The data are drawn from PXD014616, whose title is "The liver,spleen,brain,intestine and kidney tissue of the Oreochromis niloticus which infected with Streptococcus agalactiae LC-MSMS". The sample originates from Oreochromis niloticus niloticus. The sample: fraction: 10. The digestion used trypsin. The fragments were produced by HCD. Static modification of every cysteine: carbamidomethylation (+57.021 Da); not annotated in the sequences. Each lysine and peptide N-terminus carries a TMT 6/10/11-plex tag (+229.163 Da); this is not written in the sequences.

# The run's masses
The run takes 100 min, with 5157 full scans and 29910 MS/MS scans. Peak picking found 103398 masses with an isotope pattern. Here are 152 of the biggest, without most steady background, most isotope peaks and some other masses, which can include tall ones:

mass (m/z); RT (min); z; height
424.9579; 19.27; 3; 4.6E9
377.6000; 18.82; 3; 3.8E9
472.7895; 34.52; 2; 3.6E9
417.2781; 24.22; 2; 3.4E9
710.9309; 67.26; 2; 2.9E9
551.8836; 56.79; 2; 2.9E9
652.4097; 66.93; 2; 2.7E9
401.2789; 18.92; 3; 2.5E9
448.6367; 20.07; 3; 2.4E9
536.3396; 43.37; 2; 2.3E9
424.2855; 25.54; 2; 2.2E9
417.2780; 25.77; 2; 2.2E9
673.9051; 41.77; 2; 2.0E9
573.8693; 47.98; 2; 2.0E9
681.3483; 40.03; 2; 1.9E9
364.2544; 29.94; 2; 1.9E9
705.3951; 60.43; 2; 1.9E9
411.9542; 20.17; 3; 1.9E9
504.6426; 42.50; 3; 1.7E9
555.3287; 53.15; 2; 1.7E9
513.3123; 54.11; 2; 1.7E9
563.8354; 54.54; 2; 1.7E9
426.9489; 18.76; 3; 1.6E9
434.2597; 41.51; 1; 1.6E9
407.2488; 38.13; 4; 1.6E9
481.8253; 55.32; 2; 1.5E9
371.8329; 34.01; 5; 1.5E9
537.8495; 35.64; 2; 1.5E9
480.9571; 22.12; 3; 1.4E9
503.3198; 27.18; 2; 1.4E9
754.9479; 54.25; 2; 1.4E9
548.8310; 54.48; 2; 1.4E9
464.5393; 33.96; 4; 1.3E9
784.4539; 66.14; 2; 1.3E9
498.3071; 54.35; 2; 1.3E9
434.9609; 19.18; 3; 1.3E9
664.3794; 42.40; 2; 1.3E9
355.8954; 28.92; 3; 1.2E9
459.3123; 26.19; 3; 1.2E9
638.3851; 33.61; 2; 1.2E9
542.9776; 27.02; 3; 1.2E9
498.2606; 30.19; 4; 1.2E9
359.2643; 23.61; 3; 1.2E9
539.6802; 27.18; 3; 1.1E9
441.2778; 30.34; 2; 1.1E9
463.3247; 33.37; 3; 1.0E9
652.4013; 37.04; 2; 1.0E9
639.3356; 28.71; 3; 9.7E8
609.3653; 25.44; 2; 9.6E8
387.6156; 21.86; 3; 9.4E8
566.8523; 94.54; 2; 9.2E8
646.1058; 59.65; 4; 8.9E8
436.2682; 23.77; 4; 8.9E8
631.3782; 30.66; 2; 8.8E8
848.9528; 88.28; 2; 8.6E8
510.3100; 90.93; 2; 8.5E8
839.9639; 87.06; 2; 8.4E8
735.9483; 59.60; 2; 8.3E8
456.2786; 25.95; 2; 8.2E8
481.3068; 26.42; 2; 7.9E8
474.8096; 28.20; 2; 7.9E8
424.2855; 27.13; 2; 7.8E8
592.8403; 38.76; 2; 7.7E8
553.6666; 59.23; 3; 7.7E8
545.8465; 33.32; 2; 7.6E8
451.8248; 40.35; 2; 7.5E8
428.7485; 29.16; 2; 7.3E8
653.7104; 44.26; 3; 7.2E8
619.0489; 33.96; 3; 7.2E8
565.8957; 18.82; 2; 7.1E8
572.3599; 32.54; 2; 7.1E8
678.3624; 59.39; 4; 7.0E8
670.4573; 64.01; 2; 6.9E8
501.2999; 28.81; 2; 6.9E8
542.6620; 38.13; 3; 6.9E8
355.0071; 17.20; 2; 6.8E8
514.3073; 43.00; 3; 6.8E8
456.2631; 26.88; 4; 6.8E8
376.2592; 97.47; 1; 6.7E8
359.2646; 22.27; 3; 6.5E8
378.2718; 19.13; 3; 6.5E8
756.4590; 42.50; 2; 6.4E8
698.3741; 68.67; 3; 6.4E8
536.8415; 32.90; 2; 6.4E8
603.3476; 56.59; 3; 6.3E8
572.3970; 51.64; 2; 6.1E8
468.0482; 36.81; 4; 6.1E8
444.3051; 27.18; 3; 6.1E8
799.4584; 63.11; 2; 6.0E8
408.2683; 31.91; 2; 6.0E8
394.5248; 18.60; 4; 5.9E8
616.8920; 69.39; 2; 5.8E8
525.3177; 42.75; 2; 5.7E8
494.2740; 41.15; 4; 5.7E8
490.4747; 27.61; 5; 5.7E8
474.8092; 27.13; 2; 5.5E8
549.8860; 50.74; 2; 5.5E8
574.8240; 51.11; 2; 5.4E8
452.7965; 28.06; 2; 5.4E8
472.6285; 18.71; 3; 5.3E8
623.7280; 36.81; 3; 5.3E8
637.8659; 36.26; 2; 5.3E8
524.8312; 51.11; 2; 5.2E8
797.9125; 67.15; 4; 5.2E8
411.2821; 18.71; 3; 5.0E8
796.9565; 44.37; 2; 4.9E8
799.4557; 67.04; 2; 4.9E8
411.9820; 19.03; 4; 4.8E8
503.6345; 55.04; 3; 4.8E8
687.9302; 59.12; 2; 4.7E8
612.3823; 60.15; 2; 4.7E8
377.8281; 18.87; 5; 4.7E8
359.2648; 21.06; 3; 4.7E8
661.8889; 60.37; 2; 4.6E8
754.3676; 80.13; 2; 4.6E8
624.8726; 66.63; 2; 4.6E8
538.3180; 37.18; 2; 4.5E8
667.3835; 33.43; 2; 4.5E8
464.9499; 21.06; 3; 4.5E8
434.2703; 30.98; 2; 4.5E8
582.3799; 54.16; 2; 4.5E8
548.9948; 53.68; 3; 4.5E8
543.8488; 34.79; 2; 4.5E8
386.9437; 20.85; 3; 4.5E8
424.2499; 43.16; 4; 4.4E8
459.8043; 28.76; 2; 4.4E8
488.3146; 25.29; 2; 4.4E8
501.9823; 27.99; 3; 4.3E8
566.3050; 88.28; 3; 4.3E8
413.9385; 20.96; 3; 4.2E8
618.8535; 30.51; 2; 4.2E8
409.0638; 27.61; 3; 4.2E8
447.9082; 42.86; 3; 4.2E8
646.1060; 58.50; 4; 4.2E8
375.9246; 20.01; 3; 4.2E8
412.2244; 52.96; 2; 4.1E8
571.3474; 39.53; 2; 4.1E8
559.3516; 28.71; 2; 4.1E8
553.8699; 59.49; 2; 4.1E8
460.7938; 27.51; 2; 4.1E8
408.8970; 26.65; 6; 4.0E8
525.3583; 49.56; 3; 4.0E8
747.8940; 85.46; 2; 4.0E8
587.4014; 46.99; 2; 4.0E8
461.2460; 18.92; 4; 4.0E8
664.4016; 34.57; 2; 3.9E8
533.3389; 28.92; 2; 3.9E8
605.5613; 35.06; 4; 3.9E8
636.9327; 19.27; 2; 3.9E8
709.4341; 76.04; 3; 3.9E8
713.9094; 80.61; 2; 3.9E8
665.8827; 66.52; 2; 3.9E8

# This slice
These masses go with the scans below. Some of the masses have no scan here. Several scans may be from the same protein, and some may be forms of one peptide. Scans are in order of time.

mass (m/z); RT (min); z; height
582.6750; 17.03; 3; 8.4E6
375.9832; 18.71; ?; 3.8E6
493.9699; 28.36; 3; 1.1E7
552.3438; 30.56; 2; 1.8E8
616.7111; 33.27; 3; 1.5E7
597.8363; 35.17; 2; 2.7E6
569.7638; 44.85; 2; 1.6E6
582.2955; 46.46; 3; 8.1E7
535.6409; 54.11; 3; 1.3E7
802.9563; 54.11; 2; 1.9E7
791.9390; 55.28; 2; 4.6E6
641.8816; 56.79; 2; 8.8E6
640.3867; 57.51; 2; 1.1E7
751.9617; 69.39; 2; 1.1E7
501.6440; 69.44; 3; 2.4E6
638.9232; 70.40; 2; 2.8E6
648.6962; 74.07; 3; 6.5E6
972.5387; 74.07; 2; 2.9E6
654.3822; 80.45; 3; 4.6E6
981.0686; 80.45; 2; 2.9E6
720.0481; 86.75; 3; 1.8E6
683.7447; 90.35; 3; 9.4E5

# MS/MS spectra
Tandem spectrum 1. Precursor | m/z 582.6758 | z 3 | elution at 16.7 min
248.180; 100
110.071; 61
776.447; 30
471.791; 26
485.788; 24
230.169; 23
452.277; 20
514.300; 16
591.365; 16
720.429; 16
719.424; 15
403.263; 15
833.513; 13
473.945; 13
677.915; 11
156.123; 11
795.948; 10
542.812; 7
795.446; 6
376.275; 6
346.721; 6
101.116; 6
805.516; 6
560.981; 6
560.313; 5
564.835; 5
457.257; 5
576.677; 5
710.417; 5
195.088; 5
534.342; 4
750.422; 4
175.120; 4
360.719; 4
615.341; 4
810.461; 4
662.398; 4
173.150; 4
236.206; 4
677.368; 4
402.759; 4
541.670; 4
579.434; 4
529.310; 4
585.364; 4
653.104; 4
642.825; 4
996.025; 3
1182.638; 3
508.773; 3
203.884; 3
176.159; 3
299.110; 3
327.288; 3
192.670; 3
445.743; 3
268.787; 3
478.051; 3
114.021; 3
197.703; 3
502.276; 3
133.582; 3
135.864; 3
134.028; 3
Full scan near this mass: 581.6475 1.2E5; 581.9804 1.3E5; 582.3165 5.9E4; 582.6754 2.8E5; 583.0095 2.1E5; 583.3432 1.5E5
Possible sequences: unidentified

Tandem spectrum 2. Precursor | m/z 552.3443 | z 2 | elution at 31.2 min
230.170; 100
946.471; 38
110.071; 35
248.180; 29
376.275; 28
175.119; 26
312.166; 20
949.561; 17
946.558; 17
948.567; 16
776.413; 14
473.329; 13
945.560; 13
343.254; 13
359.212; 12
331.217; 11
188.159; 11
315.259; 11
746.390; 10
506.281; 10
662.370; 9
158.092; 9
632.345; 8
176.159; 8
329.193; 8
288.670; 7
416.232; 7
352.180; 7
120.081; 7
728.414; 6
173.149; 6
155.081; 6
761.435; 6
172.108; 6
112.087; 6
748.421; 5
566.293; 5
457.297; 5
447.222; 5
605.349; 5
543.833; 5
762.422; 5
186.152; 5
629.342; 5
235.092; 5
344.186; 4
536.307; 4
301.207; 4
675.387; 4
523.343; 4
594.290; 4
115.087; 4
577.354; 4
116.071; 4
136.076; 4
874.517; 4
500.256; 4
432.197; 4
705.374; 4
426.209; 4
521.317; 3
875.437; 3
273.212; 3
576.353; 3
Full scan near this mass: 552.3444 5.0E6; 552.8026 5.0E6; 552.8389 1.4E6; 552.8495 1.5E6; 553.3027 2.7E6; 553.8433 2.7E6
Possible sequences: no confident match

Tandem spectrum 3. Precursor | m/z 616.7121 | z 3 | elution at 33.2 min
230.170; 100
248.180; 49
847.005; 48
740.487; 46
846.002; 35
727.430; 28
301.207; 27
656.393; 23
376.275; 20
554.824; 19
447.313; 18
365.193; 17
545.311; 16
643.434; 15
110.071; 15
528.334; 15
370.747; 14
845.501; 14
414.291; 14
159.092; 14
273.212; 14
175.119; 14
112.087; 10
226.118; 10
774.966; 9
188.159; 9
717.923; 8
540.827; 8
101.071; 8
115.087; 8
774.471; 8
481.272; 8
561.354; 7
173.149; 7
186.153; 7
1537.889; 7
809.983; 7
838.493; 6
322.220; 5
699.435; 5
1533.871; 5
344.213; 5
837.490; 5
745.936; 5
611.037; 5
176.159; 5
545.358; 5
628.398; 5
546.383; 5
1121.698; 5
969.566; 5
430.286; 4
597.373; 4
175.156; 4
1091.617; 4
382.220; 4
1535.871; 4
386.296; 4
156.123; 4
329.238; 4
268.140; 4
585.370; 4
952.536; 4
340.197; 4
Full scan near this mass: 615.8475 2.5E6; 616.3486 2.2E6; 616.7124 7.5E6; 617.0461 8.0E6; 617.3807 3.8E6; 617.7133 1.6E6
Possible sequences: {"ALNQAPQRPPVAK": "99%"}
Peak annotations: 101.071: Imm-Q; 112.087: Imm-R-NH3; 230.170: whole tag; 273.212: a1; 301.207: b1; 322.220: y4^2; 370.747: y5^2; 376.275: y1; 382.220: PQR internal; 386.296: a2; 414.291: b2; 430.286: y2-NH3; 447.313: y2; 528.334: b3; 546.383: y3; 554.824: b8^2; 561.354: y8^2; 611.037: p-NH3^3; 628.398: a4; 643.434: y4; 656.393: b4; 699.435: a5; 717.923: y11^2; 727.430: b5; 740.487: y5; 774.471: y12^2; 774.966: y12^2 isotope; 952.536: b7; 1091.617: b8-NH3; 1121.698: y8

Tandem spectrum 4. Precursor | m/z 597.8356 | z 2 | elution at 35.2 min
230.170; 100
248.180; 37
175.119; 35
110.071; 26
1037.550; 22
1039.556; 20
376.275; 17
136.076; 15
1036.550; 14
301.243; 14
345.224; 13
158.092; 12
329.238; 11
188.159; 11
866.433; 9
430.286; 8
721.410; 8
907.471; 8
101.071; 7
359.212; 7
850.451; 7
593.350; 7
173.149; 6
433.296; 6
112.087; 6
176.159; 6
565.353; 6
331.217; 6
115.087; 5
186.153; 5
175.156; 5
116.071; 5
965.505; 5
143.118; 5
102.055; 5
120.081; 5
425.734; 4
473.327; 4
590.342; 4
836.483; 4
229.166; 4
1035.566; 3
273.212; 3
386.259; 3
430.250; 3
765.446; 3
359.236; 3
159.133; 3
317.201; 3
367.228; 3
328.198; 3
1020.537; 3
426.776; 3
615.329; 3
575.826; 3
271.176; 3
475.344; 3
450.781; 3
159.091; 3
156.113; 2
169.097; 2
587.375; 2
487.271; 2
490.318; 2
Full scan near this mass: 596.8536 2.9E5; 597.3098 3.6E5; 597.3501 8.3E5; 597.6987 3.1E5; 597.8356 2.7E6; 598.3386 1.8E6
Possible sequences: {"VTYQEGLR": "99%"}
Peak annotations: 101.071: Imm-Q; 102.055: Imm-E; 112.087: Imm-R-NH3; 136.076: Imm-Y; 158.092: y1-NH3; 175.119: y1; 230.170: whole tag; 271.176: y2-NH3; 301.243: a1; 328.198: y3-NH3; 329.238: b1; 345.224: y3; 430.286: b2; 565.353: a3; 593.350: b3; 721.410: b4; 850.451: b5; 866.433: y7; 907.471: b6

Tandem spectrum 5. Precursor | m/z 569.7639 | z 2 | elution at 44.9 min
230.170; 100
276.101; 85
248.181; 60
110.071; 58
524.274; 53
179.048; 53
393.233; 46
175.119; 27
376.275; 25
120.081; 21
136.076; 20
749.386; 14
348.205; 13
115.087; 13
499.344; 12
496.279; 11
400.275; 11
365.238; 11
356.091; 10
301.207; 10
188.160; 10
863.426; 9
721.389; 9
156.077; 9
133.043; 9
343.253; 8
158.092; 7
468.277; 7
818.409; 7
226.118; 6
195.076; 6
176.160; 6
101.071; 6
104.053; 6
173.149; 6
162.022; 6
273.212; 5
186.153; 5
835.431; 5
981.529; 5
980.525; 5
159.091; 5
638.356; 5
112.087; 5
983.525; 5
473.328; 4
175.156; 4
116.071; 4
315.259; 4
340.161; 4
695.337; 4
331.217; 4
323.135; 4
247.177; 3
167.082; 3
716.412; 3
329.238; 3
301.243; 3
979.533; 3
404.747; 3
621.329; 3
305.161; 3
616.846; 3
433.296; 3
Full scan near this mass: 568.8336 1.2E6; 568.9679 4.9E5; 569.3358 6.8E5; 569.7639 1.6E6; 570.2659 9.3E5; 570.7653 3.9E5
Possible sequences: {"YMPQNPC": "98%"}
Peak annotations: 101.071: Imm-Q; 104.053: Imm-M; 133.043: Imm-C(cam); 136.076: Imm-Y; 179.048: y1; 230.170: whole tag; 276.101: y2; 340.161: PQN internal; 365.238: a1; 393.233: b1; 496.279: a2; 524.274: b2; 621.329: b3; 721.389: a4; 749.386: b4; 835.431: a5; 863.426: b5

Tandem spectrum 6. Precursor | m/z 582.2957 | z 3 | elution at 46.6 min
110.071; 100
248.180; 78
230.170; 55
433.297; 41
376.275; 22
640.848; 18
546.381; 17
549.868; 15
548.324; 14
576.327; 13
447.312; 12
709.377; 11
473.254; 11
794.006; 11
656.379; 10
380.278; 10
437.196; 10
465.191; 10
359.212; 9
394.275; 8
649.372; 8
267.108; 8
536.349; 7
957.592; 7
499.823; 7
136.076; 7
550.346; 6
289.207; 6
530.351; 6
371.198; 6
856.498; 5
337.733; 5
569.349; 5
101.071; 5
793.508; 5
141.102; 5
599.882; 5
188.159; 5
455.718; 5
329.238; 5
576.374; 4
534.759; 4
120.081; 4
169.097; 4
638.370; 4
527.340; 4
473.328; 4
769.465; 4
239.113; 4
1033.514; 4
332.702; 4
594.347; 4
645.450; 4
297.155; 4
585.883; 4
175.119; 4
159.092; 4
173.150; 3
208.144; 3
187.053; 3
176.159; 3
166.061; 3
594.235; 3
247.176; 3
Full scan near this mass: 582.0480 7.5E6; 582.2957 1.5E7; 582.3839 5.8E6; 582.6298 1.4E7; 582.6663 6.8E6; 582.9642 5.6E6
Possible sequences: unassigned

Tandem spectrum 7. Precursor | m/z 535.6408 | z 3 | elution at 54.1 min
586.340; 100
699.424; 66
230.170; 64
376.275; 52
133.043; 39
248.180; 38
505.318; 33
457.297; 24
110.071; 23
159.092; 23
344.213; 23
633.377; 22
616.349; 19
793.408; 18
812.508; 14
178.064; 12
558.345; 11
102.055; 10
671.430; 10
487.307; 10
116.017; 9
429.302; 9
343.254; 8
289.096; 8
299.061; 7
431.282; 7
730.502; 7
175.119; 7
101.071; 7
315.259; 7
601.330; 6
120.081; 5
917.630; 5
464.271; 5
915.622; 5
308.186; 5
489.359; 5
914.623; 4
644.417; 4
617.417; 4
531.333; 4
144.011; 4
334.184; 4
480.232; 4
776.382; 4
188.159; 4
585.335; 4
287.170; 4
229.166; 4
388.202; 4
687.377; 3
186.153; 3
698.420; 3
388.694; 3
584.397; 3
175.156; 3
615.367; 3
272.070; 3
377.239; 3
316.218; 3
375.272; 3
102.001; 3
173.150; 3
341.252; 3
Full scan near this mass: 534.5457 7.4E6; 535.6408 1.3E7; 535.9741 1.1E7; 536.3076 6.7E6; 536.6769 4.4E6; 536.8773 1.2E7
Possible sequences: {"NIELICQEK": "99%"}
Peak annotations: 101.071: Imm-Q; 102.055: Imm-E; 133.043: Imm-C(cam); 230.170: whole tag; 289.096: CQ internal; 308.186: y3-H2O^2; 316.218: a1; 344.213: b1; 376.275: y1; 388.202: y4-H2O^2; 388.694: y4-NH3^2; 429.302: a2; 457.297: b2; 487.307: y2-H2O; 505.318: y2; 558.345: a3; 586.340: b3; 615.367: y3-H2O; 616.349: y3-NH3; 633.377: y3; 671.430: a4; 699.424: b4; 776.382: y4-NH3; 793.408: y4; 812.508: b5

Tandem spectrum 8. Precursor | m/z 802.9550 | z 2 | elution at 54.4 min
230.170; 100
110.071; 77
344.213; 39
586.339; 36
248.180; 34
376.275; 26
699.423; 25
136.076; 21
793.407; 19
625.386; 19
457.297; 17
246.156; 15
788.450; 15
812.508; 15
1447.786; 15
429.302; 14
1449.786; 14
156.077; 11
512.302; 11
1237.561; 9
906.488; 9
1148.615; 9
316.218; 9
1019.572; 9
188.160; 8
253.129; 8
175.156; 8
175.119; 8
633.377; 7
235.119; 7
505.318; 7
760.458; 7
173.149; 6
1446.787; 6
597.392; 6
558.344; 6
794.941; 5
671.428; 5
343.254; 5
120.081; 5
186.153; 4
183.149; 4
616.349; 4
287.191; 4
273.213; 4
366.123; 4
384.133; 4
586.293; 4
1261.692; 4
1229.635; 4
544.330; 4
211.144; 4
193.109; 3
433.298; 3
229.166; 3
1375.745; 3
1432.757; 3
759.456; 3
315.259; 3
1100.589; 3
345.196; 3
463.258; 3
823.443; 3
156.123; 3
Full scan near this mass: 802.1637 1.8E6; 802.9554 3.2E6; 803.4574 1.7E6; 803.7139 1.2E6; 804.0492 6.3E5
The same neutral mass as scan 7, in a different charge state and at about the same time. The peaks in common include that scan's b2, b3, b4, b5, y1, y2, y3 and y4.
Possible sequences: {"NIELICQEK": "99%"}
Peak annotations: 230.170: whole tag; 316.218: a1; 344.213: b1; 376.275: y1; 429.302: a2; 457.297: b2; 505.318: y2; 558.344: a3; 586.339: b3; 616.349: y3-NH3; 633.377: y3; 671.428: a4; 699.423: b4; 793.407: y4; 812.508: b5; 906.488: y5; 1019.572: y6; 1100.589: b7; 1148.615: y7; 1229.635: b8; 1261.692: y8
Further peaks fit a co-eluting peptide: GPQLYHMDPSGTFVQCDAR [z=3] - 175.119: y1; 246.156: y2; 512.302: b3; 625.386: b4; 788.450: b5; 1237.561: y11

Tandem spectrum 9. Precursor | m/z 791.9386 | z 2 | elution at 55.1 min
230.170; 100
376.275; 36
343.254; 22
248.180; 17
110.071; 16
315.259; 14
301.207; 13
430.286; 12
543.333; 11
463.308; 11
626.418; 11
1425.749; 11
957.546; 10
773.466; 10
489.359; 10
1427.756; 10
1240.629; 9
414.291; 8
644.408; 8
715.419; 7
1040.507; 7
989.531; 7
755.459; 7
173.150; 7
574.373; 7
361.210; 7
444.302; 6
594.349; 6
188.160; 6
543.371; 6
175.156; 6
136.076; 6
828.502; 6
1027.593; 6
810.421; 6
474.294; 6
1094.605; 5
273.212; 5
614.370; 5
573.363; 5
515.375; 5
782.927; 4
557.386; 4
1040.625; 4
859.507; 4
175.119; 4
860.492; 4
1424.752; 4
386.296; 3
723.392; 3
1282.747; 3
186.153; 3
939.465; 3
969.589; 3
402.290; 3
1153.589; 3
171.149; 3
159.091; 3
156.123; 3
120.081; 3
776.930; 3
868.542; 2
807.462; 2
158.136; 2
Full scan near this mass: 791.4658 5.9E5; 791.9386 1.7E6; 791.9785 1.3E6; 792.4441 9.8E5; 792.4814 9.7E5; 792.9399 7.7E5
Possible sequences: {"LSLTESEMSK": "99%"}
Peak annotations: 230.170: whole tag; 315.259: a1; 343.254: b1; 376.275: y1; 402.290: a2; 430.286: b2; 463.308: y2; 515.375: a3; 543.371: b3; 594.349: y3; 644.408: b4; 723.392: y4; 755.459: b5-H2O; 773.466: b5; 782.927: p-H2O^2; 810.421: y5; 860.492: b6; 939.465: y6; 989.531: b7; 1040.507: y7; 1153.589: y8; 1240.629: y9
Further peaks fit a co-eluting peptide: ALEATIEHIK [z=2] - 414.291: b2; 489.359: y2; 543.333: b3; 614.370: b4; 626.418: y3; 715.419: b5; 828.502: b6; 868.542: y5; 957.546: b7; 969.589: y6; 1040.625: y7; 1094.605: b8; 1282.747: y9

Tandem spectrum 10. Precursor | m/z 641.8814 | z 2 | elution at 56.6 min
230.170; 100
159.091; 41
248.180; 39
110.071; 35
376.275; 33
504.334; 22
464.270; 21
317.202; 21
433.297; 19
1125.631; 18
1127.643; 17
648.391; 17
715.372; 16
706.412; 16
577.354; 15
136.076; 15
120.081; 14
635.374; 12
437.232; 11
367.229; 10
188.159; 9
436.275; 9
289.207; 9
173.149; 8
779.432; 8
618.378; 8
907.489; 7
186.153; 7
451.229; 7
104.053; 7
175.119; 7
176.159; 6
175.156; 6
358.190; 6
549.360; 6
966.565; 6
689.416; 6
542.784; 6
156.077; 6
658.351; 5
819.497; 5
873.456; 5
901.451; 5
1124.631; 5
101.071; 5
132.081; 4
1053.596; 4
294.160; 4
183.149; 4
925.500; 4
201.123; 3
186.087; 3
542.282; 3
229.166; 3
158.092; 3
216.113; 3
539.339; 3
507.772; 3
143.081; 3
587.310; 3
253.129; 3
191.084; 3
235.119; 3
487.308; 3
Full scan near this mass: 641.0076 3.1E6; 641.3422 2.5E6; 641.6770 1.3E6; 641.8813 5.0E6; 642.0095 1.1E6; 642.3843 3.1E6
Possible sequences: {"SFLAMQK": "99%"}
Peak annotations: 101.071: Imm-Q; 104.053: Imm-M; 120.081: Imm-F; 230.170: whole tag; 289.207: a1; 317.202: b1; 376.275: y1; 436.275: a2; 464.270: b2; 487.308: y2-NH3; 504.334: y2; 549.360: a3; 577.354: b3; 635.374: y3; 648.391: b4; 706.412: y4; 779.432: b5; 819.497: y5; 907.489: b6; 966.565: y6

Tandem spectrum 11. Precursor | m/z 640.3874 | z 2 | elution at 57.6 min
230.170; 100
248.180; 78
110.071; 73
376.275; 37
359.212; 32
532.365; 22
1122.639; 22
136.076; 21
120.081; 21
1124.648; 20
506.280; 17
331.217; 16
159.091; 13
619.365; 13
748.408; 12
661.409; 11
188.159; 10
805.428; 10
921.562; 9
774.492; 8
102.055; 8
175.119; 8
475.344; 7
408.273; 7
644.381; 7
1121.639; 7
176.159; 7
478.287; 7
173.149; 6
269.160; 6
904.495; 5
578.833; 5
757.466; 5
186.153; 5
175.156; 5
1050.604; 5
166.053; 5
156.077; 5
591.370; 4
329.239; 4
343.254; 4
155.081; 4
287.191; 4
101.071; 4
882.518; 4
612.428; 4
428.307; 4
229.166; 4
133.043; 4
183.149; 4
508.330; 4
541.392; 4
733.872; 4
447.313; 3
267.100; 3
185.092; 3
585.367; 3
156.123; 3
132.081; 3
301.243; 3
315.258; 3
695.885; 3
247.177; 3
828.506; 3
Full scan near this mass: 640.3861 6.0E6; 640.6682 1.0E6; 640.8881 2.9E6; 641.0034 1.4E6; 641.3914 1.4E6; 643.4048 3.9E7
Possible sequences: {"EFLEGVK": "99%"}
Peak annotations: 102.055: Imm-E; 120.081: Imm-F; 230.170: whole tag; 331.217: a1; 359.212: b1; 376.275: y1; 475.344: y2; 478.287: a2; 506.280: b2; 532.365: y3; 591.370: a3; 619.365: b3; 644.381: y4-NH3; 661.409: y4; 748.408: b4; 757.466: y5-NH3; 774.492: y5; 805.428: b5; 904.495: b6; 921.562: y6

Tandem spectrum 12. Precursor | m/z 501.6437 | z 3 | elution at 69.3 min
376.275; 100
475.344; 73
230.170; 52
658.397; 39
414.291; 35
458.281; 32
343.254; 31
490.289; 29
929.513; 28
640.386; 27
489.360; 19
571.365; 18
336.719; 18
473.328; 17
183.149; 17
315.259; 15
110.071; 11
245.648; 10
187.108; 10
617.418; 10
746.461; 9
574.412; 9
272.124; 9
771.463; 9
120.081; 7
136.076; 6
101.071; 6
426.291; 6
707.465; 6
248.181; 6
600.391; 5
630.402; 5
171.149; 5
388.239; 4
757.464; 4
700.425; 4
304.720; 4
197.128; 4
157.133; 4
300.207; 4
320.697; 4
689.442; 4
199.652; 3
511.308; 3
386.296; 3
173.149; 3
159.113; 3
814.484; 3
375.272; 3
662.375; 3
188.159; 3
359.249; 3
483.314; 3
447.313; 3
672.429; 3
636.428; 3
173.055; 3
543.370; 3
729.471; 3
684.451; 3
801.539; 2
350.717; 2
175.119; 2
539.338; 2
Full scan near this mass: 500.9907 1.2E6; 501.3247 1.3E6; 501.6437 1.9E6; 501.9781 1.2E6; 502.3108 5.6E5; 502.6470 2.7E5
Possible sequences: {"IDLSVGDVVK": "99%"}
Peak annotations: 159.113: SV-CO internal; 173.055: GD internal; 187.108: SV internal; 230.170: whole tag; 272.124: VGD internal; 315.259: a1; 343.254: b1; 359.249: y1-NH3; 376.275: y1; 458.281: b2; 475.344: y2; 543.370: a3; 571.365: b3; 574.412: y3; 630.402: a4; 640.386: b4-H2O; 658.397: b4; 689.442: y4; 729.471: a5; 746.461: y5; 757.464: b5; 814.484: b6; 929.513: b7

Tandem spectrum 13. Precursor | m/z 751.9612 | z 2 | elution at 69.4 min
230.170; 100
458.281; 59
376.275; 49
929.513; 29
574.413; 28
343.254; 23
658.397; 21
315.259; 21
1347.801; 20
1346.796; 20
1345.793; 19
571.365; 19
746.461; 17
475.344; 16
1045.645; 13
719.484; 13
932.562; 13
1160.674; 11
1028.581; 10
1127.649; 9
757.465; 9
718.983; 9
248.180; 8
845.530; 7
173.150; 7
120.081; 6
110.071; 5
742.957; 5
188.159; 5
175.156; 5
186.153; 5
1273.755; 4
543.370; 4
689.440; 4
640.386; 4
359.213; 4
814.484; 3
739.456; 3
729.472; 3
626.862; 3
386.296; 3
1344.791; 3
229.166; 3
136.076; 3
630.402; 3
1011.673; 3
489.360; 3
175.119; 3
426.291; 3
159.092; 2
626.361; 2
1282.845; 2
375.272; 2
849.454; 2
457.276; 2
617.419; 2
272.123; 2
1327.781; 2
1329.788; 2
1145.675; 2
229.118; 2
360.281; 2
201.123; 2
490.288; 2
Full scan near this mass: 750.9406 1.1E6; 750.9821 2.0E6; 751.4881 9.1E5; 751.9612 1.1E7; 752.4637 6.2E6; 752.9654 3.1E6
Same neutral mass as scan 12, at another charge and at about the same time. The peaks in common include that scan's b5, b6, b7, y1, y2, y3, y4 and y5.
Possible sequences: {"IDLSVGDVVK": "99%"}
Peak annotations: 201.123: LS internal; 229.118: DL internal; 230.170: whole tag; 272.123: VGD internal; 315.259: a1; 343.254: b1; 376.275: y1; 458.281: b2; 475.344: y2; 543.370: a3; 571.365: b3; 574.413: y3; 630.402: a4; 640.386: b4-H2O; 658.397: b4; 689.440: y4; 729.472: a5; 739.456: b5-H2O; 742.957: p-H2O^2; 746.461: y5; 757.465: b5; 814.484: b6; 845.530: y6; 929.513: b7; 932.562: y7; 1028.581: b8; 1045.645: y8; 1127.649: b9; 1160.674: y9

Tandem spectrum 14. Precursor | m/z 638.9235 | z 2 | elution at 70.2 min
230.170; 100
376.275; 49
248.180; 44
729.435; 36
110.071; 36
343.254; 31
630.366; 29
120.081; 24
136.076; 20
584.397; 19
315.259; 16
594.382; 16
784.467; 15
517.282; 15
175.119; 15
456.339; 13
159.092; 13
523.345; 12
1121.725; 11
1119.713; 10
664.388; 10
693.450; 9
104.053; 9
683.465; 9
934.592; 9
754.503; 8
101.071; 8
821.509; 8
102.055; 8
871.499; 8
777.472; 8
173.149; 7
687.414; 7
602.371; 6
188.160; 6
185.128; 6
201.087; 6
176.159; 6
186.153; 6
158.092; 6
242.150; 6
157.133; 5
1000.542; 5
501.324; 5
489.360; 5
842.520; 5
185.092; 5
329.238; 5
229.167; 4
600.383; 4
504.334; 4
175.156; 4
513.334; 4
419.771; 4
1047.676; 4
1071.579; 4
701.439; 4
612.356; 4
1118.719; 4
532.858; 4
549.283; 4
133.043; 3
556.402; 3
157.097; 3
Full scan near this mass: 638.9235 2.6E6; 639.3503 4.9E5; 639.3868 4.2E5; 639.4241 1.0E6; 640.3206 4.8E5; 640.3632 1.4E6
Possible sequences: {"LLQVAFK": "99%"}
Peak annotations: 101.071: Imm-Q; 120.081: Imm-F; 230.170: whole tag; 315.259: a1; 343.254: b1; 376.275: y1; 456.339: b2; 523.345: y2; 556.402: a3; 584.397: b3; 594.382: y3; 683.465: b4; 693.450: y4; 754.503: b5; 821.509: y5; 934.592: y6
Further peaks fit a co-eluting peptide: EASLVIAESPSALQLR [z=3] - 175.119: y1; 517.282: b3; 600.383: y5; 630.366: b4; 687.414: y6; 729.435: b5; 784.467: y7; 842.520: b6; 871.499: y8; 1000.542: y9; 1071.579: y10

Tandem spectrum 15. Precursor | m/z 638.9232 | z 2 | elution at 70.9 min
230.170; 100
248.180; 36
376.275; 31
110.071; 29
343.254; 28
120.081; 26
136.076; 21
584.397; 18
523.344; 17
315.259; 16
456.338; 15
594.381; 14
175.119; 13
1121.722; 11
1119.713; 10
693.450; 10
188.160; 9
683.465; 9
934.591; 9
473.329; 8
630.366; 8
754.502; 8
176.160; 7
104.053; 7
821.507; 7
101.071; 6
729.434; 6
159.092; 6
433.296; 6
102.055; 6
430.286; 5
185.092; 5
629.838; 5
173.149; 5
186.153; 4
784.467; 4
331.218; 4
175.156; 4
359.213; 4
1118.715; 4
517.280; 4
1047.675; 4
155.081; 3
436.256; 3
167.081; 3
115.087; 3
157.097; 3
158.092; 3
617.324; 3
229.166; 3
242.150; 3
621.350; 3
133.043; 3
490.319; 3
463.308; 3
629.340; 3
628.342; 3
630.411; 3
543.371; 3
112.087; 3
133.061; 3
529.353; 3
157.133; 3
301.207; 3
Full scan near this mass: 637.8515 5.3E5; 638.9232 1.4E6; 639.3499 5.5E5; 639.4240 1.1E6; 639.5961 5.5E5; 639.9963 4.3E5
The same precursor as scan 14. Recurring here: that scan's b4, b5, y1, y2, y3, y4, y5 and y6.
Possible sequences: {"LLQVAFK": "99%"}
Peak annotations: 101.071: Imm-Q; 120.081: Imm-F; 230.170: whole tag; 315.259: a1; 343.254: b1; 376.275: y1; 456.338: b2; 523.344: y2; 584.397: b3; 594.381: y3; 630.411: p-NH3^2; 683.465: b4; 693.450: y4; 754.502: b5; 821.507: y5; 934.591: y6
Further peaks fit a co-eluting peptide: EASLVIAESPSALQLR [z=3] - 175.119: y1; 517.280: b3; 630.366: b4; 729.434: b5; 784.467: y7

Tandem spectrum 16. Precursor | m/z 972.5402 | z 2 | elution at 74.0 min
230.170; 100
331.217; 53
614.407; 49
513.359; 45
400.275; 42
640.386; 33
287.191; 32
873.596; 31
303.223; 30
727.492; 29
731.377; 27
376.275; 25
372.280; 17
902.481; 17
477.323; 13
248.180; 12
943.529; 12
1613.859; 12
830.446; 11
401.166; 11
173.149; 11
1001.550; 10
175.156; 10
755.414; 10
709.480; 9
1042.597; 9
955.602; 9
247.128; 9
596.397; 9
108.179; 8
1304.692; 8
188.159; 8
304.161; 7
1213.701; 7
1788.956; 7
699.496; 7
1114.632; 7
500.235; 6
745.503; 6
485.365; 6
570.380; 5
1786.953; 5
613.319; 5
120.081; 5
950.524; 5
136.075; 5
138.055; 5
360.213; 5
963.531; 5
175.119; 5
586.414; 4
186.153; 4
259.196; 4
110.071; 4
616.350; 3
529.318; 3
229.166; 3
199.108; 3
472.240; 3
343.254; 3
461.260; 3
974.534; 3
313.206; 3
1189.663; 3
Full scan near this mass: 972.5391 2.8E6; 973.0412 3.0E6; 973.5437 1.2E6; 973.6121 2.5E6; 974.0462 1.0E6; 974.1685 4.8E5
Possible sequences: {"TPTSDVLVFDYTK": "99%"}
Peak annotations: 120.081: Imm-F; 136.075: Imm-Y; 199.108: PT internal; 230.170: whole tag; 303.223: a1; 331.217: b1; 376.275: y1; 400.275: a2; 401.166: PTSD internal; 477.323: y2; 500.235: PTSDV internal; 529.318: b3; 613.319: PTSDVL internal; 616.350: b4; 640.386: y3; 731.377: b5; 755.414: y4; 830.446: b6; 902.481: y5; 943.529: b7; 963.531: p-H2O^2; 1001.550: y6; 1042.597: b8; 1114.632: y7; 1189.663: b9; 1213.701: y8; 1304.692: b10; 1613.859: y12

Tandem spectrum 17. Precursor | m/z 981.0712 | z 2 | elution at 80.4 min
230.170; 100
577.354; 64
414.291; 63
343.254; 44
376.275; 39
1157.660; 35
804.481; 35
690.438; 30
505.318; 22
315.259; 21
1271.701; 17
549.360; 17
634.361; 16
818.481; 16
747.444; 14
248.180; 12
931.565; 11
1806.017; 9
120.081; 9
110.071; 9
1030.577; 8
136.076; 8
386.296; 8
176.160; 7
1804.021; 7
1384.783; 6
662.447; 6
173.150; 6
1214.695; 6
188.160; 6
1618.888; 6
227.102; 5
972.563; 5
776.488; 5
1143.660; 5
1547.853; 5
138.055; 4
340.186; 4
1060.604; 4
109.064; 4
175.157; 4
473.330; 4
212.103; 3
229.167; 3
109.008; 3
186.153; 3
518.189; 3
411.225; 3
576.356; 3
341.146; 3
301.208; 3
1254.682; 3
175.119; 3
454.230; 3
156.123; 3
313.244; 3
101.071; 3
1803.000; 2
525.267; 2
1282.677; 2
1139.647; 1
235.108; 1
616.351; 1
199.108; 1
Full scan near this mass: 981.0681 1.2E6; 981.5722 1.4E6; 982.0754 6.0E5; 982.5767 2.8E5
Possible sequences: {"LAYINPELALEEK": "99%"}
Peak annotations: 136.076: Imm-Y; 199.108: PE-CO internal; 212.103: NP internal; 227.102: PE internal; 230.170: whole tag; 235.108: AY internal; 315.259: a1; 340.186: PEL internal; 341.146: NPE internal; 343.254: b1; 376.275: y1; 386.296: a2; 411.225: PELA internal; 414.291: b2; 454.230: INPE internal; 505.318: y2; 549.360: a3; 577.354: b3; 616.351: y3-H2O; 634.361: y3; 662.447: a4; 690.438: b4; 747.444: y4; 776.488: a5; 804.481: b5; 818.481: y5; 931.565: y6; 972.563: p-NH3^2; 1030.577: b7; 1060.604: y7; 1139.647: y8-H2O; 1143.660: b8; 1157.660: y8; 1214.695: b9; 1254.682: y9-NH3; 1271.701: y9; 1384.783: y10; 1547.853: y11; 1618.888: y12

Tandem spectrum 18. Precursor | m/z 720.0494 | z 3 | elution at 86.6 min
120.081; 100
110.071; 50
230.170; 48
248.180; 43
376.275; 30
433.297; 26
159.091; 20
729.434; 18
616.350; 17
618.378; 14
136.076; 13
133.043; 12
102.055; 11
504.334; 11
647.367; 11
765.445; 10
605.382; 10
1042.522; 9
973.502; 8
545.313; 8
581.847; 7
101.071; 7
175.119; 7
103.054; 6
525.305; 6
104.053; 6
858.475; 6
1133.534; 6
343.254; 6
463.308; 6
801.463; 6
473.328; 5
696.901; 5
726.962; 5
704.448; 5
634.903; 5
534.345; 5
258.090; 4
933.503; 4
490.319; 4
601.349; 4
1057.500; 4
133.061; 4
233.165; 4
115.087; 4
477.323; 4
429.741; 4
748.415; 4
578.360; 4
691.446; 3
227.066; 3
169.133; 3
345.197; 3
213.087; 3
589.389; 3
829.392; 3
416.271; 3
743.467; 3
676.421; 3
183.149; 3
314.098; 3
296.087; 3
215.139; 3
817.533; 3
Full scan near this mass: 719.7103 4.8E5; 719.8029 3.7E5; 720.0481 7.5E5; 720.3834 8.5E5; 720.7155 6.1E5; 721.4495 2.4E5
Possible sequences: {"SVEALEDCFLFNAGK": "99%"}
Peak annotations: 102.055: Imm-E; 120.081: Imm-F; 133.043: Imm-C(cam); 230.170: whole tag; 376.275: y1; 416.271: b2; 433.297: y2; 504.334: y3; 545.313: b3; 601.349: y4-NH3; 616.350: b4; 618.378: y4; 729.434: b5; 748.415: y5-NH3; 765.445: y5; 858.475: b6; 973.502: b7; 1133.534: b8

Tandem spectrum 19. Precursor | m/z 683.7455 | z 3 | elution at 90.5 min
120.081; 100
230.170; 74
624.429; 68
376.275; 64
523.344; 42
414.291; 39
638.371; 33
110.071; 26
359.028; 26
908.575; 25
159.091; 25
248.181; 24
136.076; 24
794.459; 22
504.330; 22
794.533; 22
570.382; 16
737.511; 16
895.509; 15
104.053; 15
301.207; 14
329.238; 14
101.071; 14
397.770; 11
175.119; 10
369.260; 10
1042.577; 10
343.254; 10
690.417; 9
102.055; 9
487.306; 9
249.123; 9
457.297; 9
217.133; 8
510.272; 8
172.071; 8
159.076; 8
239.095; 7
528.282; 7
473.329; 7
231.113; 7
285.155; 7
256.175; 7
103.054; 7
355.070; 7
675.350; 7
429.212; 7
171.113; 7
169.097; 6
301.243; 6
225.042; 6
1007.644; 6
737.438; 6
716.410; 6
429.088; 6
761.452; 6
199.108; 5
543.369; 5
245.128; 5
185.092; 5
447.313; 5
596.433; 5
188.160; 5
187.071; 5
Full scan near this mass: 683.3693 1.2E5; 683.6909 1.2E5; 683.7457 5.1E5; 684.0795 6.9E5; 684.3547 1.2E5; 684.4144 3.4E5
Possible sequences: {"ALPLLGNVFTGVDFK": "99%"}
Peak annotations: 120.081: Imm-F; 159.076: TG internal; 171.113: LG internal; 172.071: GN internal; 230.170: whole tag; 231.113: FT-H2O internal; 249.123: FT internal; 285.155: LGN internal; 301.207: b1; 376.275: y1; 414.291: b2; 523.344: y2; 596.433: a4; 624.429: b4; 638.371: y3; 737.438: y4; 737.511: b5; 794.459: y5; 794.533: b6; 895.509: y6; 908.575: b7; 1007.644: b8; 1042.577: y7

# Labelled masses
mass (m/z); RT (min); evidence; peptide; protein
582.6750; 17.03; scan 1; unknown; -
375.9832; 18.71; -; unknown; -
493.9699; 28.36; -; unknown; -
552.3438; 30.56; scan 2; unknown; -
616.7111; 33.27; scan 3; ALNQAPQRPPVAK; MAPRE1
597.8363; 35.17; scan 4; VTYQEGLR; STIP1
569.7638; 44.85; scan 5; YMPQNPC; RBBP7
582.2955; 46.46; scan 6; unknown; -
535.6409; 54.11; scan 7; NIELICQEK; MAPRE1
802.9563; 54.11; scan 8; NIELICQEK; MAPRE1
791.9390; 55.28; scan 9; LSLTESEMSK; MACROH2A2
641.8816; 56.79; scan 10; SFLAMQK; FERMT3
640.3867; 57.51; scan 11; EFLEGVK; MACROH2A2
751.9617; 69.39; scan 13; IDLSVGDVVK; FERMT3
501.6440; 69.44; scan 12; IDLSVGDVVK; FERMT3
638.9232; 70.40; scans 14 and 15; LLQVAFK; MAPRE1
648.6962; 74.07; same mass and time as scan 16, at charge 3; TPTSDVLVFDYTK; RBBP7
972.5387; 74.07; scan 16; TPTSDVLVFDYTK; RBBP7
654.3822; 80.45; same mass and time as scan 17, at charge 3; LAYINPELALEEK; STIP1
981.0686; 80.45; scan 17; LAYINPELALEEK; STIP1
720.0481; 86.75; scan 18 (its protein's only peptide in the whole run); SVEALEDCFLFNAGK; Si:ch211-256m1.8 (A0A669E6W2) (rests on one peptide)
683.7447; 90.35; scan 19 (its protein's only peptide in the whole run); ALPLLGNVFTGVDFK; Cytochrome P450 2J2 (I3J385) (rests on one peptide)

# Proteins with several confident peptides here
- Scans 3, 7, 8, 14 and 15: 3 peptides of Microtubule-associated protein RP/EB family member 1 (MAPRE1, A0A669CPG3). These scans cover residues 77-83, 153-165 and 220-228 of its 291 residues.
- Scans 4 and 17: 2 peptides of Stress-induced-phosphoprotein 1 (STIP1, A0A669ESQ5). These scans cover residues 120-127 and 378-390 of its 569 residues.
- Scans 5 and 16: 2 peptides of Retinoblastoma binding protein 4, like (RBBP7, A0A669F3U7). These scans cover residues 184-190 and 196-208 of its 479 residues.
- Scans 9 and 11: 2 peptides of Core histone macro-H2A (MACROH2A2, I3JRI9). These scans cover residues 204-213 and 247-253 of its 379 residues.
- Scans 10, 12 and 13: 2 peptides of FERM domain containing kindlin 3b (FERMT3, I3JCW0). These scans cover residues 459-465 and 560-569 of its 646 residues.